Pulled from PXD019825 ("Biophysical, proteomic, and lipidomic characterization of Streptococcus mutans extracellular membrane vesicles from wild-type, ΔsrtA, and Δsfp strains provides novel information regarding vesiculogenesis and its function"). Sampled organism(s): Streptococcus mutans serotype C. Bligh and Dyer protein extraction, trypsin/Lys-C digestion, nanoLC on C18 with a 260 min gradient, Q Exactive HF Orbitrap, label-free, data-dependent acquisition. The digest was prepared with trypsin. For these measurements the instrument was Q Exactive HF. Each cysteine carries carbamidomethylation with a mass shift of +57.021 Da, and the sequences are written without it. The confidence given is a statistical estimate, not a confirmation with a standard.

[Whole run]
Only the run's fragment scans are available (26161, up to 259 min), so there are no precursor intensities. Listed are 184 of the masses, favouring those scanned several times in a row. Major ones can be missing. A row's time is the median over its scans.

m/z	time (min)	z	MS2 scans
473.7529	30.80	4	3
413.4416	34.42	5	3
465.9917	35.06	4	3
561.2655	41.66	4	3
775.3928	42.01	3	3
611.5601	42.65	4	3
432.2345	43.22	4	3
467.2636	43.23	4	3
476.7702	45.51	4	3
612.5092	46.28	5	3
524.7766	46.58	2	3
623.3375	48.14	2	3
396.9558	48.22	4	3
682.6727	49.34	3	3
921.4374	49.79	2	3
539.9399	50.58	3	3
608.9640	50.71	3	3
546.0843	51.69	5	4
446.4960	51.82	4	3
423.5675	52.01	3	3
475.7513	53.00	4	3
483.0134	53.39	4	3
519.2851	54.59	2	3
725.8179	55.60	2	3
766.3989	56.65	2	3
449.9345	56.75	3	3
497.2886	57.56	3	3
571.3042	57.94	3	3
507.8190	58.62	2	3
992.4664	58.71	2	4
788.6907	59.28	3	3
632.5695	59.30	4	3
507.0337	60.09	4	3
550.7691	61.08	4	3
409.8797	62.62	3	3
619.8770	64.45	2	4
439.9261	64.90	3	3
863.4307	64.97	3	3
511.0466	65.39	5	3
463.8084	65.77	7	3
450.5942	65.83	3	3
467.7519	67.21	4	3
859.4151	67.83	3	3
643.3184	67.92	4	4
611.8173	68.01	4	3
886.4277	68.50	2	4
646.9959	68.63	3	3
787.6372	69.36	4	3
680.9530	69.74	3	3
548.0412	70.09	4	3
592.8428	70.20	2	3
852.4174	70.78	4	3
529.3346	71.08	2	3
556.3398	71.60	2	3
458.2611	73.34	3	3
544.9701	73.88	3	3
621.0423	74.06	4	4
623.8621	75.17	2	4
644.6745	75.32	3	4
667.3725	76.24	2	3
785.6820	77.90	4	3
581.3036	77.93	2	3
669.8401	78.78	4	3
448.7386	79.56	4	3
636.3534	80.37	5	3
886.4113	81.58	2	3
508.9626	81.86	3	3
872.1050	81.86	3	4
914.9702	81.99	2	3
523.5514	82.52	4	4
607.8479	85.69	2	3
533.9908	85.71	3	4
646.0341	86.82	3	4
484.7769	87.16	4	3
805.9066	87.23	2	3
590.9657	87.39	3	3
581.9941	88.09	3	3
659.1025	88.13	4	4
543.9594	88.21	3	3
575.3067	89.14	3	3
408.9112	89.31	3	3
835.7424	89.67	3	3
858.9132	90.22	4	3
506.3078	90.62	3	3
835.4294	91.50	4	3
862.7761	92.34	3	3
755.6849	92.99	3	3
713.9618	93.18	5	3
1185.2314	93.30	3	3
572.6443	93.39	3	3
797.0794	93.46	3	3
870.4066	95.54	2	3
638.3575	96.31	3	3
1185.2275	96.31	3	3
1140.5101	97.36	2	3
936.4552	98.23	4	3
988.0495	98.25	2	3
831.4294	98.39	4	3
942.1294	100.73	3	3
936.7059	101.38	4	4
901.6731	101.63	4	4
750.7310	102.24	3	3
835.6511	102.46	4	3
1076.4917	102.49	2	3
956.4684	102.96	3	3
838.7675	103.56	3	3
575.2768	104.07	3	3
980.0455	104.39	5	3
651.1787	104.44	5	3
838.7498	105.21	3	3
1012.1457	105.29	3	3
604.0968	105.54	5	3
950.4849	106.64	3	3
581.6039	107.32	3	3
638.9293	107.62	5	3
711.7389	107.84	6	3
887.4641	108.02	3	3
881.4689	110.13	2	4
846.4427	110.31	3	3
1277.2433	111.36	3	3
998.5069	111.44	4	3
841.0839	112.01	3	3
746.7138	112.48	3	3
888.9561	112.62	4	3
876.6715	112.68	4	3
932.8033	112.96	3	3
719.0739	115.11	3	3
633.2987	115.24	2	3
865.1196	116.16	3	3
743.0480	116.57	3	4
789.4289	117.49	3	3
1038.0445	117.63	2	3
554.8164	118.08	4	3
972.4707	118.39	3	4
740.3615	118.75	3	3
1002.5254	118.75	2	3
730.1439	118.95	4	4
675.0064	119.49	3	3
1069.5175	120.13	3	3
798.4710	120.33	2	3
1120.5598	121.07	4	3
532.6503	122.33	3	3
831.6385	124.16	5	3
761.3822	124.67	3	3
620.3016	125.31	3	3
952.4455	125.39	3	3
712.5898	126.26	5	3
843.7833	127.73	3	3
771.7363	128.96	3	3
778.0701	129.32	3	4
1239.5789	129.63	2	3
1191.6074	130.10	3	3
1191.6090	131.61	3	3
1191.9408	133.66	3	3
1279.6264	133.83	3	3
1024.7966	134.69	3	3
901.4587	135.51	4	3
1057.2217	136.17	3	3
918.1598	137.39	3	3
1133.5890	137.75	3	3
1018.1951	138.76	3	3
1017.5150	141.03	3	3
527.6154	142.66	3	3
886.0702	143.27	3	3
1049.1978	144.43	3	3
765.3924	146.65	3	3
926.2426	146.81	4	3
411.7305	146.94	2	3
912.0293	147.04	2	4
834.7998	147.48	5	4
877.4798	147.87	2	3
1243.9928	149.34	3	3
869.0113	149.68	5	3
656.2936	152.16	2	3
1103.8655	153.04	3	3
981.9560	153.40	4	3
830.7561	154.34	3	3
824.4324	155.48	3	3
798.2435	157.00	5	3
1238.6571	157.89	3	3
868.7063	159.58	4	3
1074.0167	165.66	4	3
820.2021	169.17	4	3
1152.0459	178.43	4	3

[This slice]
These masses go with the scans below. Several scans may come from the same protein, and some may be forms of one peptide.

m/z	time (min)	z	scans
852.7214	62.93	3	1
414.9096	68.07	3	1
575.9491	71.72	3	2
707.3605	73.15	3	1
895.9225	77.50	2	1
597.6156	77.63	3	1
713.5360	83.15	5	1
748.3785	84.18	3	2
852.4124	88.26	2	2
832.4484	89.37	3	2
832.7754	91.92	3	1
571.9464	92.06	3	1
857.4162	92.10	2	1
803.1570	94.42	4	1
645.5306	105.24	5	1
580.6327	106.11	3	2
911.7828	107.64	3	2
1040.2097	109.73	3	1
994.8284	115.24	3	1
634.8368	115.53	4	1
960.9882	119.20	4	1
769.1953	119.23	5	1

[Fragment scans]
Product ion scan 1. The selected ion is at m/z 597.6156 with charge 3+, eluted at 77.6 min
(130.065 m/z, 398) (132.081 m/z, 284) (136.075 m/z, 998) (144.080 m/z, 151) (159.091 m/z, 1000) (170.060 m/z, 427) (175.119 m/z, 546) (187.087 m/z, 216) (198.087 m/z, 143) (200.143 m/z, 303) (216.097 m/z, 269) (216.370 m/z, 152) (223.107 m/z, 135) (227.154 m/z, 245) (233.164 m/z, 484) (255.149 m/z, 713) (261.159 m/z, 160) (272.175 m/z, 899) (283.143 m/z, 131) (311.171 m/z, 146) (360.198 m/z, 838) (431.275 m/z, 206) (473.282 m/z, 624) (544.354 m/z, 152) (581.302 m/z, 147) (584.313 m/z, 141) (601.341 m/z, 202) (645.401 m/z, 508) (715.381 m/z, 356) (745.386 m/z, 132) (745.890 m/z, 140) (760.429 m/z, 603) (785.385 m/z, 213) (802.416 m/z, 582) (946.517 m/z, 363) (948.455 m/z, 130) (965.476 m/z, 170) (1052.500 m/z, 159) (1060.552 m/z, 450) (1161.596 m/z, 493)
Top hit: LFEDSFSYSNQLGQR, firm
Explained peaks: 136.075 -> immonium Y; 175.119 -> y1; 233.164 -> a2; 261.159 -> b2; 360.198 -> y3; 473.282 -> y4; 584.313 -> y5-NH3; 601.341 -> y5; 715.381 -> y6; 785.385 -> y7-NH3; 802.416 -> y7; 948.455 -> y8-NH3; 965.476 -> y8; 1052.500 -> y9
Likely co-fragmented peptide: WLGGTLTNWDTIQKR/3 at m/z 596.98, with 544.354 -> y4; 645.401 -> y5; 760.429 -> y6; 1060.552 -> y8; 1161.596 -> y9

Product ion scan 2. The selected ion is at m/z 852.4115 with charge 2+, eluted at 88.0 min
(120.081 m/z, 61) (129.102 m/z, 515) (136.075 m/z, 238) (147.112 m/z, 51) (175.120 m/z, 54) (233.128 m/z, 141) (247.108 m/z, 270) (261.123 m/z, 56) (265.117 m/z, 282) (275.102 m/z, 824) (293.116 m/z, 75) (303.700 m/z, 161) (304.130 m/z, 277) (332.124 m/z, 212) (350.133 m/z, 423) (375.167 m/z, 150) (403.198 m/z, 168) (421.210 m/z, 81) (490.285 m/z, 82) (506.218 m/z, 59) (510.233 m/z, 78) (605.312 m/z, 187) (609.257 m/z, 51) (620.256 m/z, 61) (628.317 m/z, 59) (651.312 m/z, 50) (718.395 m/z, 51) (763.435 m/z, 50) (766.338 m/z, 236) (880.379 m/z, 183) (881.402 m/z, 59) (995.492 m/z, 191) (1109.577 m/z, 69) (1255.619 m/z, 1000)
Top hit: EYGVPYNYLDITEK, firm
Explained peaks: 129.102 -> y1-H2O; 136.075 -> immonium Y; 147.112 -> y1; 233.128 -> int(PY-CO); 261.123 -> int(PY); 265.117 -> a2; 275.102 -> b2-H2O; 293.116 -> b2; 332.124 -> b3-H2O; 350.133 -> b3; 375.167 -> int(PYN); 490.285 -> y4; 605.312 -> y5; 628.317 -> y10(2+); 651.312 -> int(PYNYL); 718.395 -> y6; 766.338 -> int(PYNYLD); 995.492 -> y8; 1255.619 -> y10

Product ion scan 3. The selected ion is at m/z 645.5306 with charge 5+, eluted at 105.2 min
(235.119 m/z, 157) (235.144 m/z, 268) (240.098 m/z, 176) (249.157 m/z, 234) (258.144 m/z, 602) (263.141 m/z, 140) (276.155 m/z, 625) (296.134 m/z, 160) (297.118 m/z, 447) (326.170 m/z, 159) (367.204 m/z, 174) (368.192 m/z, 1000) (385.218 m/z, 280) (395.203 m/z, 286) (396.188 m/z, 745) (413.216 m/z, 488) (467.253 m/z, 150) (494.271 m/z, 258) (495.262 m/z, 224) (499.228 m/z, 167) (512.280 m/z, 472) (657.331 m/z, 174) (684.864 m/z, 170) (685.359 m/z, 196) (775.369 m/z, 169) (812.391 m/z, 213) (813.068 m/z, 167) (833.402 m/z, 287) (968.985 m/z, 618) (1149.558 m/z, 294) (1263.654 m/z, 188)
Top hit: QGAGVVYLDVFHPDIMAFLSTKKENADEK as its M+1 isotope, good
Explained peaks: 235.119 -> int(HP); 235.144 -> int(VY-CO); 240.098 -> b3-NH3; 258.144 -> y2-H2O; 263.141 -> int(VY); 276.155 -> y2; 296.134 -> b4-H2O; 297.118 -> b4-NH3; 326.170 -> int(PDI); 385.218 -> a5; 395.203 -> b5-H2O; 396.188 -> b5-NH3; 413.216 -> b5; 494.271 -> b6-H2O; 495.262 -> b6-NH3; 499.228 -> int(DVFH); 512.280 -> b6; 657.331 -> b7-H2O; 812.391 -> y21(3+); 833.402 -> y7; 968.985 -> y17(2+); 1149.558 -> y10

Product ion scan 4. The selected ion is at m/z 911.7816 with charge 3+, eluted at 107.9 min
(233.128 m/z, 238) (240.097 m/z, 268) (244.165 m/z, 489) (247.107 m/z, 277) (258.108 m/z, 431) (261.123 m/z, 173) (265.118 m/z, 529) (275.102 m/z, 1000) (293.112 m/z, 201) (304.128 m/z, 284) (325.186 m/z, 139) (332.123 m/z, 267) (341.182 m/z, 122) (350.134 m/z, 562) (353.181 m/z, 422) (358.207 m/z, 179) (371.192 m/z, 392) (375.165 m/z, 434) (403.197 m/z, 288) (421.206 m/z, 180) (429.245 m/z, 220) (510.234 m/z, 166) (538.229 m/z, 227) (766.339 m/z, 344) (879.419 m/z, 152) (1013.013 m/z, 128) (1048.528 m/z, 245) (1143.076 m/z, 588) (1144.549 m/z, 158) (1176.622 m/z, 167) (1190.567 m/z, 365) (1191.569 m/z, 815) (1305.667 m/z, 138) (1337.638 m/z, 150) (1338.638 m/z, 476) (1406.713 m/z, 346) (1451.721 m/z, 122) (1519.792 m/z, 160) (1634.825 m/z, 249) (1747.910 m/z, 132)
Compared with scan 2, the neutral mass is about 1029.51 Da heavier. Recurring here: that scan's b2 and b3. Shifted by that mass, divided by the ion's charge: scan 2's y1 to 1176.622 (y10 here), y4 to 1519.792 (y13 here), y5 to 1634.825 (y14 here), y6 to 1747.910 (y15 here), y10(2+) to 1143.076 (y19(2+) here).
Top hit: EYGVPYNYLDITEKYDELVANPK, firm
Explained peaks: 233.128 -> int(PY-CO); 244.165 -> y2; 261.123 -> int(PY); 265.118 -> a2; 275.102 -> b2-H2O; 293.112 -> b2; 332.123 -> b3-H2O; 341.182 -> y3-NH3; 350.134 -> b3; 358.207 -> y3; 375.165 -> int(PYN); 403.197 -> int(EKY-H2O); 421.206 -> int(EKY); 429.245 -> y4; 538.229 -> int(PYNY); 766.339 -> int(PYNYLD); 1013.013 -> y17(2+); 1048.528 -> y9; 1143.076 -> y19(2+); 1176.622 -> y10; 1305.667 -> y11; 1406.713 -> y12; 1519.792 -> y13; 1634.825 -> y14; 1747.910 -> y15

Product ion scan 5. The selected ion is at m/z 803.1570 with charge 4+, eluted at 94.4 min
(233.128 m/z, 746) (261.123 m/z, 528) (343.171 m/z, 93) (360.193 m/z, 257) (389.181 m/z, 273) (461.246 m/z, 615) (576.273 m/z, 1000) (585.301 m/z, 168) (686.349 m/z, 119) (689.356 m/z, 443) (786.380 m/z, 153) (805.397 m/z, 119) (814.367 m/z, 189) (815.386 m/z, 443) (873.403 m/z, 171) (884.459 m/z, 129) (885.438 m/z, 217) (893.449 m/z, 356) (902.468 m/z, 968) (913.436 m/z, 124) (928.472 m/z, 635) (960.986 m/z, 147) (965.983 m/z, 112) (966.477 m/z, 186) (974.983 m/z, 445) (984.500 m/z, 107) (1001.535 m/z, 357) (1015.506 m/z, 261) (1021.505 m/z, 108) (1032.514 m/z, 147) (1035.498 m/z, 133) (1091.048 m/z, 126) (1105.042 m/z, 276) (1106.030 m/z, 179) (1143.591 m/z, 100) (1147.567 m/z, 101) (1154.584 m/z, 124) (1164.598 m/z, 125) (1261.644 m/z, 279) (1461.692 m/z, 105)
Top hit: ARDLETEISKLQQESGYPYVVNIDTANR, firm
Explained peaks: 233.128 -> int(YP-CO); 261.123 -> int(YP); 343.171 -> b3; 360.193 -> y3; 461.246 -> y4; 576.273 -> y5; 585.301 -> b5; 686.349 -> b6; 689.356 -> y6; 786.380 -> y7-NH3; 815.386 -> b7; 884.459 -> y8-H2O; 885.438 -> y8-NH3; 893.449 -> b16(2+); 902.468 -> y8; 913.436 -> y16(2+); 928.472 -> b8; 965.983 -> b17-H2O(2+); 966.477 -> b17-NH3(2+); 974.983 -> b17(2+); 984.500 -> y9-NH3; 1001.535 -> y9; 1015.506 -> b9; 1105.042 -> b19(2+); 1143.591 -> b10; 1147.567 -> y10-NH3; 1154.584 -> b20(2+); 1164.598 -> y10; 1261.644 -> y11

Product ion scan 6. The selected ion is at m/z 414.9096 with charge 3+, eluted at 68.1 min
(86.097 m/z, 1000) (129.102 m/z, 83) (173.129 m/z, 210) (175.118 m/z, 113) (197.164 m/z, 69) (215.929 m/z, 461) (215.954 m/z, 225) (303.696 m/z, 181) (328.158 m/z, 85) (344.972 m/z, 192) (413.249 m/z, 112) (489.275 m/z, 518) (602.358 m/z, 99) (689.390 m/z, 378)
Top hit: IGGGVGISLSNLR, good
Explained peaks: 86.097 -> immonium L/I; 175.118 -> y1; 489.275 -> y4; 602.358 -> y5; 689.390 -> y6

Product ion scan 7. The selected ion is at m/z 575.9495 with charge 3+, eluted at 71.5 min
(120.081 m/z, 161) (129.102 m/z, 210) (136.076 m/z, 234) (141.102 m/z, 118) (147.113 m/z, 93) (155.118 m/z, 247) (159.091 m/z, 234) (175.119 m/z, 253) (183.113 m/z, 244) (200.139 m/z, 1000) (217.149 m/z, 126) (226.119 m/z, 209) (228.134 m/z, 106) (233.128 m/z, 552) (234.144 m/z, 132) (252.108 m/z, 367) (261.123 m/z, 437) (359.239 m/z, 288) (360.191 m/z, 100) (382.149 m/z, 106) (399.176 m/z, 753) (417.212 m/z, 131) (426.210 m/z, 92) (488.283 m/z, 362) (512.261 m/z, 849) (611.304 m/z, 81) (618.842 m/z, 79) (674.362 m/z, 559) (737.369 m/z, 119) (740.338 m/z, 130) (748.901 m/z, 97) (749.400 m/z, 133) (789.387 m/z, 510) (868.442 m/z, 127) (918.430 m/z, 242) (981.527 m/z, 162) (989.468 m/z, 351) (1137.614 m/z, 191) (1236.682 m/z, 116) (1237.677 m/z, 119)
Top hit: NHFIPQAEDWEALR, firm
Explained peaks: 120.081 -> immonium F; 159.091 -> immonium W; 175.119 -> y1; 226.119 -> int(PQ); 252.108 -> b2; 359.239 -> y3; 382.149 -> b3-NH3; 399.176 -> b3; 488.283 -> y4; 512.261 -> b4; 674.362 -> y5; 737.369 -> b6; 789.387 -> y6; 918.430 -> y7; 989.468 -> y8
Likely co-fragmented peptide: NLPYVGVLKEDVYSK/3 at m/z 575.31, with 147.113 -> y1; 228.134 -> b2; 234.144 -> y2; 611.304 -> y5; 868.442 -> y7; 981.527 -> y8; 1137.614 -> y10; 1236.682 -> y11

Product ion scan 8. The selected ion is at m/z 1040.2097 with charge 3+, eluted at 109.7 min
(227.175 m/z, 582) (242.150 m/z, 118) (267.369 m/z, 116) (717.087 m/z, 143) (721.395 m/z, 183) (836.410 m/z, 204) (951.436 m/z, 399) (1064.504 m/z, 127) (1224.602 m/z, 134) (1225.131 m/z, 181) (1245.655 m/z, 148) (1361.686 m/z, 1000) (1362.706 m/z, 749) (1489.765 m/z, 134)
Top hit: IIMSNLCSEILQVQKPSLIN[Deamidated]DAQEFVK, tentative
Explained peaks: 227.175 -> b2; 242.150 -> int(LQ); 836.410 -> y7; 951.436 -> y8; 1361.686 -> y12; 1489.765 -> y13

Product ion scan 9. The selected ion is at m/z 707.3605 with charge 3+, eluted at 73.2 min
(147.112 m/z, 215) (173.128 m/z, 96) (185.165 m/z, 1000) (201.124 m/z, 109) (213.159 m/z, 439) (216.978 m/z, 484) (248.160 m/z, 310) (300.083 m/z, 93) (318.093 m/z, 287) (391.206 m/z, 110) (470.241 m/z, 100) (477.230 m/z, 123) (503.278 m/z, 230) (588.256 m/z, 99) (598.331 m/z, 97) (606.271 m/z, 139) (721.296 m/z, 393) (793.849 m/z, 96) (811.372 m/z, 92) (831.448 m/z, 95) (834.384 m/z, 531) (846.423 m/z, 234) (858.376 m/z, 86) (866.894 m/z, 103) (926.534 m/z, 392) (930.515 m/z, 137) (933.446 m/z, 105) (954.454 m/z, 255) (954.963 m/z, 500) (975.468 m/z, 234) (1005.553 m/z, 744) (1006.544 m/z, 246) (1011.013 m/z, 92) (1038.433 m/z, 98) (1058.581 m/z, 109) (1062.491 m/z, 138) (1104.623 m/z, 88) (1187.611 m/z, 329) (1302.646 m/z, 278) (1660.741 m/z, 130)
Top hit: VLAYRPMVQEVLDENDTK, firm
Explained peaks: 147.112 -> y1; 185.165 -> a2; 213.159 -> b2; 248.160 -> y2; 391.206 -> int(AYR); 477.230 -> y4; 588.256 -> y5-H2O; 606.271 -> y5; 721.296 -> y6; 831.448 -> b7; 834.384 -> y7; 930.515 -> b8; 933.446 -> y8; 954.454 -> y16(2+); 954.963 -> y16(2+) 13C; 1011.013 -> y17(2+); 1058.581 -> b9; 1062.491 -> y9; 1187.611 -> b10
Likely co-fragmented peptide: DSDIKSYNDIAGHSTQVVQGNTTVPMLQKFNK/5 at m/z 707.96, with 318.093 -> b3; 1005.553 -> y8; 1038.433 -> b9; 1104.623 -> y9

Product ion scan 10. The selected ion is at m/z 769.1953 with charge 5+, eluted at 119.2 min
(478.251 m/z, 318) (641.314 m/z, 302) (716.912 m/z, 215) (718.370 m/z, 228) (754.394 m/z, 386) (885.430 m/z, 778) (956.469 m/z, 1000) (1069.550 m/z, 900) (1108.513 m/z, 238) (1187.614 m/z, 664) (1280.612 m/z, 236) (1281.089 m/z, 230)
Top hit: VLAYRPMVQEVLDENDTKTNENLVLAMIYTETK as its M+1 isotope, good
Explained peaks: 478.251 -> y4; 641.314 -> y5; 754.394 -> y6; 885.430 -> y7; 956.469 -> y8; 1069.550 -> y9; 1187.614 -> b10; 1280.612 -> b22(2+)

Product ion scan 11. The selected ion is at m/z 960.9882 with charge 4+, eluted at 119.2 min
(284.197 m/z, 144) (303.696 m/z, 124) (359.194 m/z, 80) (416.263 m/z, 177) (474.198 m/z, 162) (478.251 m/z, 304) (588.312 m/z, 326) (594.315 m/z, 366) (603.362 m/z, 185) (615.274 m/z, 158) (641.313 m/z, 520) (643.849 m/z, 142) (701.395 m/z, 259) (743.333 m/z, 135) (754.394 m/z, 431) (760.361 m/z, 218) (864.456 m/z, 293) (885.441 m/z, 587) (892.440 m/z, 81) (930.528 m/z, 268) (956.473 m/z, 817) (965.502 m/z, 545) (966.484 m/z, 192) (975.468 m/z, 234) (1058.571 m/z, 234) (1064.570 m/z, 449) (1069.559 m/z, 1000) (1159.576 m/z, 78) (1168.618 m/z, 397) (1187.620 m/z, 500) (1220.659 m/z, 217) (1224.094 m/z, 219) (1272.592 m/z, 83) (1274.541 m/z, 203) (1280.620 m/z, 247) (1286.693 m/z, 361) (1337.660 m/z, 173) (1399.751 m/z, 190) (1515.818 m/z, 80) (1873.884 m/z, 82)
Compared with scan 9, this peptide measures about 1720.86 Da heavier. The peaks in common include scan 9's b8, b9 and b10.
Top hit: VLAYRPMVQEVLDENDTKTNENLVLAMIYTETK, good
Explained peaks: 284.197 -> b3; 359.194 -> y3-H2O; 478.251 -> y4; 594.315 -> b10(2+); 603.362 -> b5; 641.313 -> y5; 643.849 -> b11(2+); 754.394 -> y6; 885.441 -> y7; 930.528 -> b8; 956.473 -> y8; 1058.571 -> b9; 1069.559 -> y9; 1168.618 -> y10; 1187.620 -> b10; 1280.620 -> b22(2+); 1286.693 -> b11
Likely co-fragmented peptide: QIENFQPNFDVTETGVVTYIGDGIAR/3 at m/z 961.81, with 416.263 -> y4; 588.312 -> y6; 701.395 -> y7; 760.361 -> b6; 864.456 -> y8; 965.502 -> y9; 1064.570 -> y10; 1220.659 -> y12

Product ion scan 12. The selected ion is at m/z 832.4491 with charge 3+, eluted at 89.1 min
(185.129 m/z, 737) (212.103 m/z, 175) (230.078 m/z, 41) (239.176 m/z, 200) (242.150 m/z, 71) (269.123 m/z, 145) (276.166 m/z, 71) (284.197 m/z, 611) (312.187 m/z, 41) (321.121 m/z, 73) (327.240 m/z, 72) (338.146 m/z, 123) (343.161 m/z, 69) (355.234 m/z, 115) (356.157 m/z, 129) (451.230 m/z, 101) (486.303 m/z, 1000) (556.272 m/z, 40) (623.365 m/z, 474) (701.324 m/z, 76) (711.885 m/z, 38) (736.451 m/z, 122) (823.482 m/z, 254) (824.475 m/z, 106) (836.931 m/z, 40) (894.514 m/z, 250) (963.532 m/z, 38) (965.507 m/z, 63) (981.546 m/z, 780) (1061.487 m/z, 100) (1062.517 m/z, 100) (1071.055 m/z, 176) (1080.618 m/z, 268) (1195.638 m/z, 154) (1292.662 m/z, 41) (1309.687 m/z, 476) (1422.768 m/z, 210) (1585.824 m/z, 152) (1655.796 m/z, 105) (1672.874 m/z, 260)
Top hit: LAVAPNGSISYINDVSASIHPITR, firm
Explained peaks: 185.129 -> b2; 212.103 -> int(PN); 230.078 -> int(ND); 242.150 -> int(AVA); 269.123 -> int(PNG); 276.166 -> y2; 284.197 -> b3; 312.187 -> y5(2+); 327.240 -> a4; 343.161 -> int(IND); 355.234 -> b4; 356.157 -> int(PNGS); 486.303 -> y4; 556.272 -> int(PNGSIS); 623.365 -> y5; 711.885 -> y13(2+); 736.451 -> y6; 836.931 -> y15(2+); 894.514 -> y8; 963.532 -> y9-H2O; 965.507 -> y18(2+); 981.546 -> y9; 1071.055 -> y20(2+); 1080.618 -> y10; 1195.638 -> y11; 1292.662 -> y12-NH3; 1309.687 -> y12; 1422.768 -> y13; 1585.824 -> y14; 1672.874 -> b17

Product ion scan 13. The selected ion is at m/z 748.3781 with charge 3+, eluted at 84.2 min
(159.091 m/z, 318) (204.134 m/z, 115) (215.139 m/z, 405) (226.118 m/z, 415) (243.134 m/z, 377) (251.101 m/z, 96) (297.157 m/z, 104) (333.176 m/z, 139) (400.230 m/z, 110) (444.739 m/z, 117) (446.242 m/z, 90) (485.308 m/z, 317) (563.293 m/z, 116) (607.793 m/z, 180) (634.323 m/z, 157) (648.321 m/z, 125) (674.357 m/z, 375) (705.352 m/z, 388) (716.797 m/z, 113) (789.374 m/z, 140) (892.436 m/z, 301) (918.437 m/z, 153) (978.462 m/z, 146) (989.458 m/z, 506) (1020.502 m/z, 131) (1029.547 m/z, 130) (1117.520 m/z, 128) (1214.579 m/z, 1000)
Against scan 7, this peptide measures about 517.29 Da heavier. Recurring here: that scan's y5, y6, y7 and y8. Moved by the same mass: scan 7's b4 to 1029.547 (b8 here).
Top hit: ELFKNHFIPQAEDWEALR, good
Explained peaks: 159.091 -> immonium W; 215.139 -> a2; 226.118 -> int(PQ); 243.134 -> b2; 297.157 -> int(PQA); 607.793 -> y10(2+); 674.357 -> y5; 789.374 -> y6; 918.437 -> y7; 978.462 -> b16(2+); 989.458 -> y8; 1029.547 -> b8; 1117.520 -> y9; 1214.579 -> y10

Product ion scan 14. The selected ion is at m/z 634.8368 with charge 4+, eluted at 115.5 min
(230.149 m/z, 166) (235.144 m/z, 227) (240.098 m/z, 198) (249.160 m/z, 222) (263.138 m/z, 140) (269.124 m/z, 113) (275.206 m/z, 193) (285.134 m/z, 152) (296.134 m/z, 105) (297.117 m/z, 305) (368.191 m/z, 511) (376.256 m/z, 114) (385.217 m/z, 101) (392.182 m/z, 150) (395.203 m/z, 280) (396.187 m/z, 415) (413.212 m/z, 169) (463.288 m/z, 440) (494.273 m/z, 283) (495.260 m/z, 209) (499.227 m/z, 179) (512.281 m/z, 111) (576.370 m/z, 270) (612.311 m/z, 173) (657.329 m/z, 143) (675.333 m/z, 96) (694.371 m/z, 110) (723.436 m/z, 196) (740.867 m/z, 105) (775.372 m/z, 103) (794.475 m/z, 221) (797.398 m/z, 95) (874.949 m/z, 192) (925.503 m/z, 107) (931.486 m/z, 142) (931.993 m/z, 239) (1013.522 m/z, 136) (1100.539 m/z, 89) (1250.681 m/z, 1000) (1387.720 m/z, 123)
Top hit: QGAGVVYLDVFHPDIMAFLSTKK, firm
Explained peaks: 230.149 -> int(TK); 235.144 -> int(VY-CO); 240.098 -> b3-NH3; 263.138 -> int(VY); 275.206 -> y2; 285.134 -> int(FH); 296.134 -> b4-H2O; 297.117 -> b4-NH3; 376.256 -> y3; 385.217 -> y10(3+); 392.182 -> int(YLD); 395.203 -> b5-H2O; 396.187 -> b5-NH3; 413.212 -> b5; 463.288 -> y4; 494.273 -> b6-H2O; 495.260 -> b6-NH3; 499.227 -> int(DVFH); 512.281 -> b6; 576.370 -> y5; 657.329 -> b7-H2O; 675.333 -> b7; 694.371 -> y12(2+); 723.436 -> y6; 740.867 -> b14-H2O(2+); 794.475 -> y7; 797.398 -> b22(3+); 874.949 -> y15(2+); 925.503 -> y8; 931.486 -> y16(2+); 931.993 -> y16(2+) 13C; 1250.681 -> y11; 1387.720 -> y12

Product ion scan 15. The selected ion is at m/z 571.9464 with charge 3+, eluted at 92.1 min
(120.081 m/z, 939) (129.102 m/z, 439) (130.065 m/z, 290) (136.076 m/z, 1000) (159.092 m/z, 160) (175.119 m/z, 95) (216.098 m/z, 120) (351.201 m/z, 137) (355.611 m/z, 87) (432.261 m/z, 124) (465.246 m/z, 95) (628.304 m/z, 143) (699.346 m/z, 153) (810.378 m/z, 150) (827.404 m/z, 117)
Top hit: NTDVWTAVQAYNFGK, good
Explained peaks: 120.081 -> immonium F; 129.102 -> y1-H2O; 136.076 -> immonium Y; 159.092 -> immonium W; 216.098 -> b2; 351.201 -> y3; 465.246 -> y4; 628.304 -> y5; 699.346 -> y6; 810.378 -> y7-NH3; 827.404 -> y7

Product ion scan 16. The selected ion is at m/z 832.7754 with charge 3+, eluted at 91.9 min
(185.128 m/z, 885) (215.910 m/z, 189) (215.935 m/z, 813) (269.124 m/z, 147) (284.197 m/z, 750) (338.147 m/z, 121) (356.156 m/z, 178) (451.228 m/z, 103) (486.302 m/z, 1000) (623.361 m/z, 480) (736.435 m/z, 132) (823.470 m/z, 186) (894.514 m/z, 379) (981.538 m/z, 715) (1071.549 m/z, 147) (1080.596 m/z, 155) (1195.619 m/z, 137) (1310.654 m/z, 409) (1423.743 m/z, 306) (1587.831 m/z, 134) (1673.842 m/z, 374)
Against scan 12, this peptide measures about 0.98 Da heavier. Shared peaks include that scan's b2, b3, y4, y6, y8, y9 and y10. Shifted by that mass, divided by the ion's charge: that scan's b17 to 1673.842, y12 to 1310.654, y13 to 1423.743, y20(2+) to 1071.549.
Top hit: LAVAPNGSISYIN[Deamidated]DVSASIHPITR, good
Explained peaks: 185.128 -> b2; 269.124 -> int(PNG); 284.197 -> b3; 356.156 -> int(PNGS); 486.302 -> y4; 623.361 -> b7; 736.435 -> y6; 823.470 -> b9; 894.514 -> y8; 981.538 -> y9; 1071.549 -> y20(2+); 1080.596 -> y10; 1310.654 -> y12; 1423.743 -> y13; 1673.842 -> b17

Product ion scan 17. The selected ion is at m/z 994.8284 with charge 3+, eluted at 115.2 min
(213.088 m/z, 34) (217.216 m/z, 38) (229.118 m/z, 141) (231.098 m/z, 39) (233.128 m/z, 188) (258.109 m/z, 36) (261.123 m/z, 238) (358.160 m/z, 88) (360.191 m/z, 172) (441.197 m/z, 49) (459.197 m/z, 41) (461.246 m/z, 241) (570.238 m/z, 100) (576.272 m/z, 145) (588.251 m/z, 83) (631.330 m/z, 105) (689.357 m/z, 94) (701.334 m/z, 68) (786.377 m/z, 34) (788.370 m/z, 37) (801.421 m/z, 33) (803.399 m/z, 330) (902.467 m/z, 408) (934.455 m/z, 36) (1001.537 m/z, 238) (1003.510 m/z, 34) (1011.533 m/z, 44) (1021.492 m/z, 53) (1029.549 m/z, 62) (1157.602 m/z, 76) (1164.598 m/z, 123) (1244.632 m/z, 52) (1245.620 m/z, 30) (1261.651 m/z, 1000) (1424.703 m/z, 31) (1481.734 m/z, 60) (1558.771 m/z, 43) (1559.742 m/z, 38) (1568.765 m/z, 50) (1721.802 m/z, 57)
Against scan 5, this peptide measures about 227.14 Da lighter. Shared peaks include scan 5's y4, y5, y6, y8, y9, y10 and y11. Moved by the same mass: scan 5's b5 to 358.160 (b3 here), b7 to 588.251 (b5 here), b8 to 701.334 (b6 here), b9 to 788.370 (b7 here).
Top hit: DLETEISKLQQESGYPYVVNIDTANR, firm
Explained peaks: 213.088 -> int(ET-H2O); 229.118 -> b2; 231.098 -> int(ET); 233.128 -> int(YP-CO); 258.109 -> int(QE); 261.123 -> int(YP); 358.160 -> b3; 360.191 -> int(PYV); 441.197 -> b4-H2O; 461.246 -> y4; 570.238 -> b5-H2O; 576.272 -> y5; 588.251 -> b5; 631.330 -> y11(2+); 689.357 -> y6; 701.334 -> b6; 786.377 -> y7-NH3; 788.370 -> b7; 803.399 -> y7; 902.467 -> y8; 1001.537 -> y9; 1011.533 -> b9-H2O; 1029.549 -> b9; 1157.602 -> b10; 1164.598 -> y10; 1244.632 -> y11-NH3; 1261.651 -> y11; 1424.703 -> y12; 1481.734 -> y13; 1568.765 -> y14

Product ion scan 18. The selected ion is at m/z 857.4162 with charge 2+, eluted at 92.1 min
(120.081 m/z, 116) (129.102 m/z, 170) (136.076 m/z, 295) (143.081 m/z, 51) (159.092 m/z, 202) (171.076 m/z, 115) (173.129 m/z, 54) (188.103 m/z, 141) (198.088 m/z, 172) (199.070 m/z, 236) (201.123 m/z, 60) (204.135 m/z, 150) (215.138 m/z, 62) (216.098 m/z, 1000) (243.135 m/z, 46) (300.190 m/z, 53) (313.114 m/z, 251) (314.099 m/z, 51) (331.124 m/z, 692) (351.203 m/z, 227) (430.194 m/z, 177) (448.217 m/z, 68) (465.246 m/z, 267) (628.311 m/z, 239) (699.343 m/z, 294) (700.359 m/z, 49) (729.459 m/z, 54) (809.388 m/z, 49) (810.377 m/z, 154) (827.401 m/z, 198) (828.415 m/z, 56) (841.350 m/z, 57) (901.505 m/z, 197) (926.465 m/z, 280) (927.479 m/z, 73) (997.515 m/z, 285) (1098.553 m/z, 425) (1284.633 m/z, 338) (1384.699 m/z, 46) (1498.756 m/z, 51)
Same neutral mass as scan 15, in a different charge state and at about the same time. Recurring here: that scan's b2, y3, y4, y5, y6 and y7.
Top hit: NTDVWTAVQAYNFGK, firm
Explained peaks: 120.081 -> immonium F; 129.102 -> y1-H2O; 136.076 -> immonium Y; 159.092 -> immonium W; 188.103 -> a2; 198.088 -> b2-H2O; 199.070 -> b2-NH3; 204.135 -> y2; 216.098 -> b2; 313.114 -> b3-H2O; 314.099 -> b3-NH3; 331.124 -> b3; 351.203 -> y3; 430.194 -> b4; 448.217 -> y4-NH3; 465.246 -> y4; 628.311 -> y5; 699.343 -> y6; 810.377 -> y7-NH3; 827.401 -> y7; 926.465 -> y8; 997.515 -> y9; 1098.553 -> y10; 1284.633 -> y11; 1498.756 -> y13

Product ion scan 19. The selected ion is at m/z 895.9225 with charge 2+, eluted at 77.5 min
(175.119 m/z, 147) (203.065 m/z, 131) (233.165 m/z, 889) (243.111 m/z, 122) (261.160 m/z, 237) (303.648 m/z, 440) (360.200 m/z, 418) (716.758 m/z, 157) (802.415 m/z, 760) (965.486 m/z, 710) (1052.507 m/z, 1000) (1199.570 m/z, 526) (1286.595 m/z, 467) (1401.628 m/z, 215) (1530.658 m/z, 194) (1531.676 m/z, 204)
The same neutral mass as scan 1, at another charge and at about the same time. The peaks in common include that scan's b2, y1, y3, y7, y8 and y9.
Top hit: LFEDSFSYSNQLGQR, firm
Explained peaks: 175.119 -> y1; 203.065 -> int(DS); 233.165 -> a2; 261.160 -> b2; 360.200 -> y3; 802.415 -> y7; 965.486 -> y8; 1052.507 -> y9; 1199.570 -> y10; 1286.595 -> y11; 1401.628 -> y12; 1530.658 -> y13

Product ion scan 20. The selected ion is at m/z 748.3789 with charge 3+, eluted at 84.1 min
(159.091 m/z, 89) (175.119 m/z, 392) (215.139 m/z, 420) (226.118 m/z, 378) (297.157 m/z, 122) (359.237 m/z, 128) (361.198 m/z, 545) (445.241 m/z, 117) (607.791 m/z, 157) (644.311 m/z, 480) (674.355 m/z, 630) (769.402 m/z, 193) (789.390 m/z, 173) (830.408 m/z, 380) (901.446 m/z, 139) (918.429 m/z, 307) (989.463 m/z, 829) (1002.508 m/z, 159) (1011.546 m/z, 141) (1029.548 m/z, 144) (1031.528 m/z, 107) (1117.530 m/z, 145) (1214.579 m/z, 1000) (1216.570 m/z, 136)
The same precursor as scan 13 and at about the same time. Recurring here: that scan's b8, y5, y6, y7, y8, y9, y10 and y10(2+).
Top hit: ELFKNHFIPQAEDWEALR, firm
Explained peaks: 159.091 -> immonium W; 175.119 -> y1; 215.139 -> a2; 226.118 -> int(PQ); 297.157 -> int(PQA); 359.237 -> y3; 607.791 -> y10(2+); 674.355 -> y5; 769.402 -> b6; 789.390 -> y6; 918.429 -> y7; 989.463 -> y8; 1011.546 -> b8-H2O; 1029.548 -> b8; 1117.530 -> y9; 1214.579 -> y10

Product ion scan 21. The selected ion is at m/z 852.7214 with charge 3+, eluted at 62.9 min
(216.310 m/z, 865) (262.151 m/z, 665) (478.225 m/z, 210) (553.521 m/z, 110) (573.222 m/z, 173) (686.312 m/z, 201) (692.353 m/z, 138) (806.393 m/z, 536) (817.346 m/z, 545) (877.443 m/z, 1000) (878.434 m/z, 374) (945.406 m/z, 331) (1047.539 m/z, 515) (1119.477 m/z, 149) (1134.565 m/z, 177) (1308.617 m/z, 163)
Top hit: GREDDLMQSSESSSGIANTITDSR, firm
Explained peaks: 262.151 -> y2; 478.225 -> y4; 573.222 -> b5; 686.312 -> b6; 692.353 -> y6; 806.393 -> y7; 817.346 -> b7; 877.443 -> y8; 945.406 -> b8; 1047.539 -> y10; 1119.477 -> b10; 1134.565 -> y11; 1308.617 -> y13

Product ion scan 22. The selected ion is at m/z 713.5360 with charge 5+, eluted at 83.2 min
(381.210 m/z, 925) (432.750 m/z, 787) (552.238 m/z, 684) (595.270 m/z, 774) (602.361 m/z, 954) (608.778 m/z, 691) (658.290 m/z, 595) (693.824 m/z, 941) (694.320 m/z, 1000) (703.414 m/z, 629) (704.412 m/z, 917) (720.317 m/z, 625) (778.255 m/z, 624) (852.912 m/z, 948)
Top hit: TGETYHYHNLVAFYYGGGELYKDGGNIYYAK, tentative
Explained peaks: 381.210 -> y3; 552.238 -> b5; 608.778 -> b10(2+); 693.824 -> b12(2+); 694.320 -> b12(2+) 13C; 852.912 -> y16(2+)

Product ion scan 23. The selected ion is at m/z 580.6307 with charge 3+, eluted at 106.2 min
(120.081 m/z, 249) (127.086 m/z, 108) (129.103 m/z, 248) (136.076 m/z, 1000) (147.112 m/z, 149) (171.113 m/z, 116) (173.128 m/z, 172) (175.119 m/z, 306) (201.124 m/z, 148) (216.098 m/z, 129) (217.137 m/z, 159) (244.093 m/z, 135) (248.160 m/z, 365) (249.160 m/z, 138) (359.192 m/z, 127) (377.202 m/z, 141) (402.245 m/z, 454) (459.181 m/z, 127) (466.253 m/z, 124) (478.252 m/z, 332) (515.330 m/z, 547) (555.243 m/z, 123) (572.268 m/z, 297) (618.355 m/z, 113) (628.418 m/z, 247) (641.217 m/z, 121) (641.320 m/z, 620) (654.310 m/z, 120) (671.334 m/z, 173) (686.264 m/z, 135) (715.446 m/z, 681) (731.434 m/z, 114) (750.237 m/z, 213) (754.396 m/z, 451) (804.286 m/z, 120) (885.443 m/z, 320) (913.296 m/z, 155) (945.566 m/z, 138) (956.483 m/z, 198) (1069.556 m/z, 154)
Compared with scan 11, this peptide measures about 2101.05 Da lighter. Shared peaks include that scan's y4, y5, y6, y7, y8 and y9.
Top hit: TNENLVLAMIYTETK, good
Explained peaks: 129.103 -> y1-H2O; 136.076 -> immonium Y; 147.112 -> y1; 216.098 -> b2; 244.093 -> int(NE); 248.160 -> y2; 359.192 -> y3-H2O; 377.202 -> y3; 459.181 -> b4; 478.252 -> y4; 555.243 -> b5-NH3; 572.268 -> b5; 641.320 -> y5; 654.310 -> b6-NH3; 671.334 -> b6; 754.396 -> y6; 885.443 -> y7; 956.483 -> y8; 1069.556 -> y9

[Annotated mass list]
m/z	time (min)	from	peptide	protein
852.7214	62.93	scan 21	GREDDLMQSSESSSGIANTITDSR	Lysozyme family protein (A0AAX1K456)
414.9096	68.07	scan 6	IGGGVGISLSNLR	Ribonucleoside-diphosphate reductase (Q8DV42)
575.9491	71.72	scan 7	NHFIPQAEDWEALR	Ribonucleoside-diphosphate reductase (Q8DV42)
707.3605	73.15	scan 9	VLAYRPMVQEVLDENDTK	Lysozyme family protein (A0AAX1K456)
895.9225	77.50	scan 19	LFEDSFSYSNQLGQR	Ribonucleoside-diphosphate reductase (Q8DV42)
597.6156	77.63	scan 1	LFEDSFSYSNQLGQR	Ribonucleoside-diphosphate reductase (Q8DV42)
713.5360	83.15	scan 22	TGETYHYHNLVAFYYGGGELYKDGGNIYYAK (uncertain)	Lysozyme family protein (A0AAX1K456), if the peptide is right
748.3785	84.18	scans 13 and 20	ELFKNHFIPQAEDWEALR	Ribonucleoside-diphosphate reductase (Q8DV42)
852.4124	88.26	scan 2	EYGVPYNYLDITEK	Ribonucleoside-diphosphate reductase (Q8DV42)
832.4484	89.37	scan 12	LAVAPNGSISYINDVSASIHPITR	Ribonucleoside-diphosphate reductase (Q8DV42)
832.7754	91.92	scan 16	LAVAPNGSISYIN[Deamidated]DVSASIHPITR	Ribonucleoside-diphosphate reductase (Q8DV42)
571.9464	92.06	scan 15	NTDVWTAVQAYNFGK	Lysozyme family protein (A0AAX1K456)
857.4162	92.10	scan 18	NTDVWTAVQAYNFGK	Lysozyme family protein (A0AAX1K456)
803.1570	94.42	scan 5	ARDLETEISKLQQESGYPYVVNIDTANR	Ribonucleoside-diphosphate reductase (Q8DV42)
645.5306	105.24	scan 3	QGAGVVYLDVFHPDIMAFLSTKKENADEK as its M+1 isotope	Ribonucleoside-diphosphate reductase (Q8DV42)
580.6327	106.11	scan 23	TNENLVLAMIYTETK	Lysozyme family protein (A0AAX1K456)
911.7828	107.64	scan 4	EYGVPYNYLDITEKYDELVANPK	Ribonucleoside-diphosphate reductase (Q8DV42)
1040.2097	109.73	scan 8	IIMSNLCSEILQVQKPSLIN[Deamidated]DAQEFVK (uncertain)	Ribonucleoside-diphosphate reductase (Q8DV42), if the peptide is right
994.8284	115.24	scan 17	DLETEISKLQQESGYPYVVNIDTANR	Ribonucleoside-diphosphate reductase (Q8DV42)
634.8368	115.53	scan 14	QGAGVVYLDVFHPDIMAFLSTKK	Ribonucleoside-diphosphate reductase (Q8DV42)
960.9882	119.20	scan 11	VLAYRPMVQEVLDENDTKTNENLVLAMIYTETK	Lysozyme family protein (A0AAX1K456)
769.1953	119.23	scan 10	VLAYRPMVQEVLDENDTKTNENLVLAMIYTETK as its M+1 isotope	Lysozyme family protein (A0AAX1K456)

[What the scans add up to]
- Scans 1, 2, 3, 4, 5, 6, 7, 12, 13, 14, 16, 17, 19 and 20: 11 peptides of Ribonucleoside-diphosphate reductase (SMU_668c, Q8DV42). These scans cover residues 197-209, 231-274, 311-333, 341-368, 545-562 and 576-599 of its 719 residues. Scan 8 may belong here too.
- Scans 9, 10, 11, 15, 18, 21 and 23: 5 peptides of Lysozyme family protein (IGS65_002845, A0AAX1K456). These scans cover residues 31-87 and 108-122 of its 204 residues. Scan 22 may belong here too.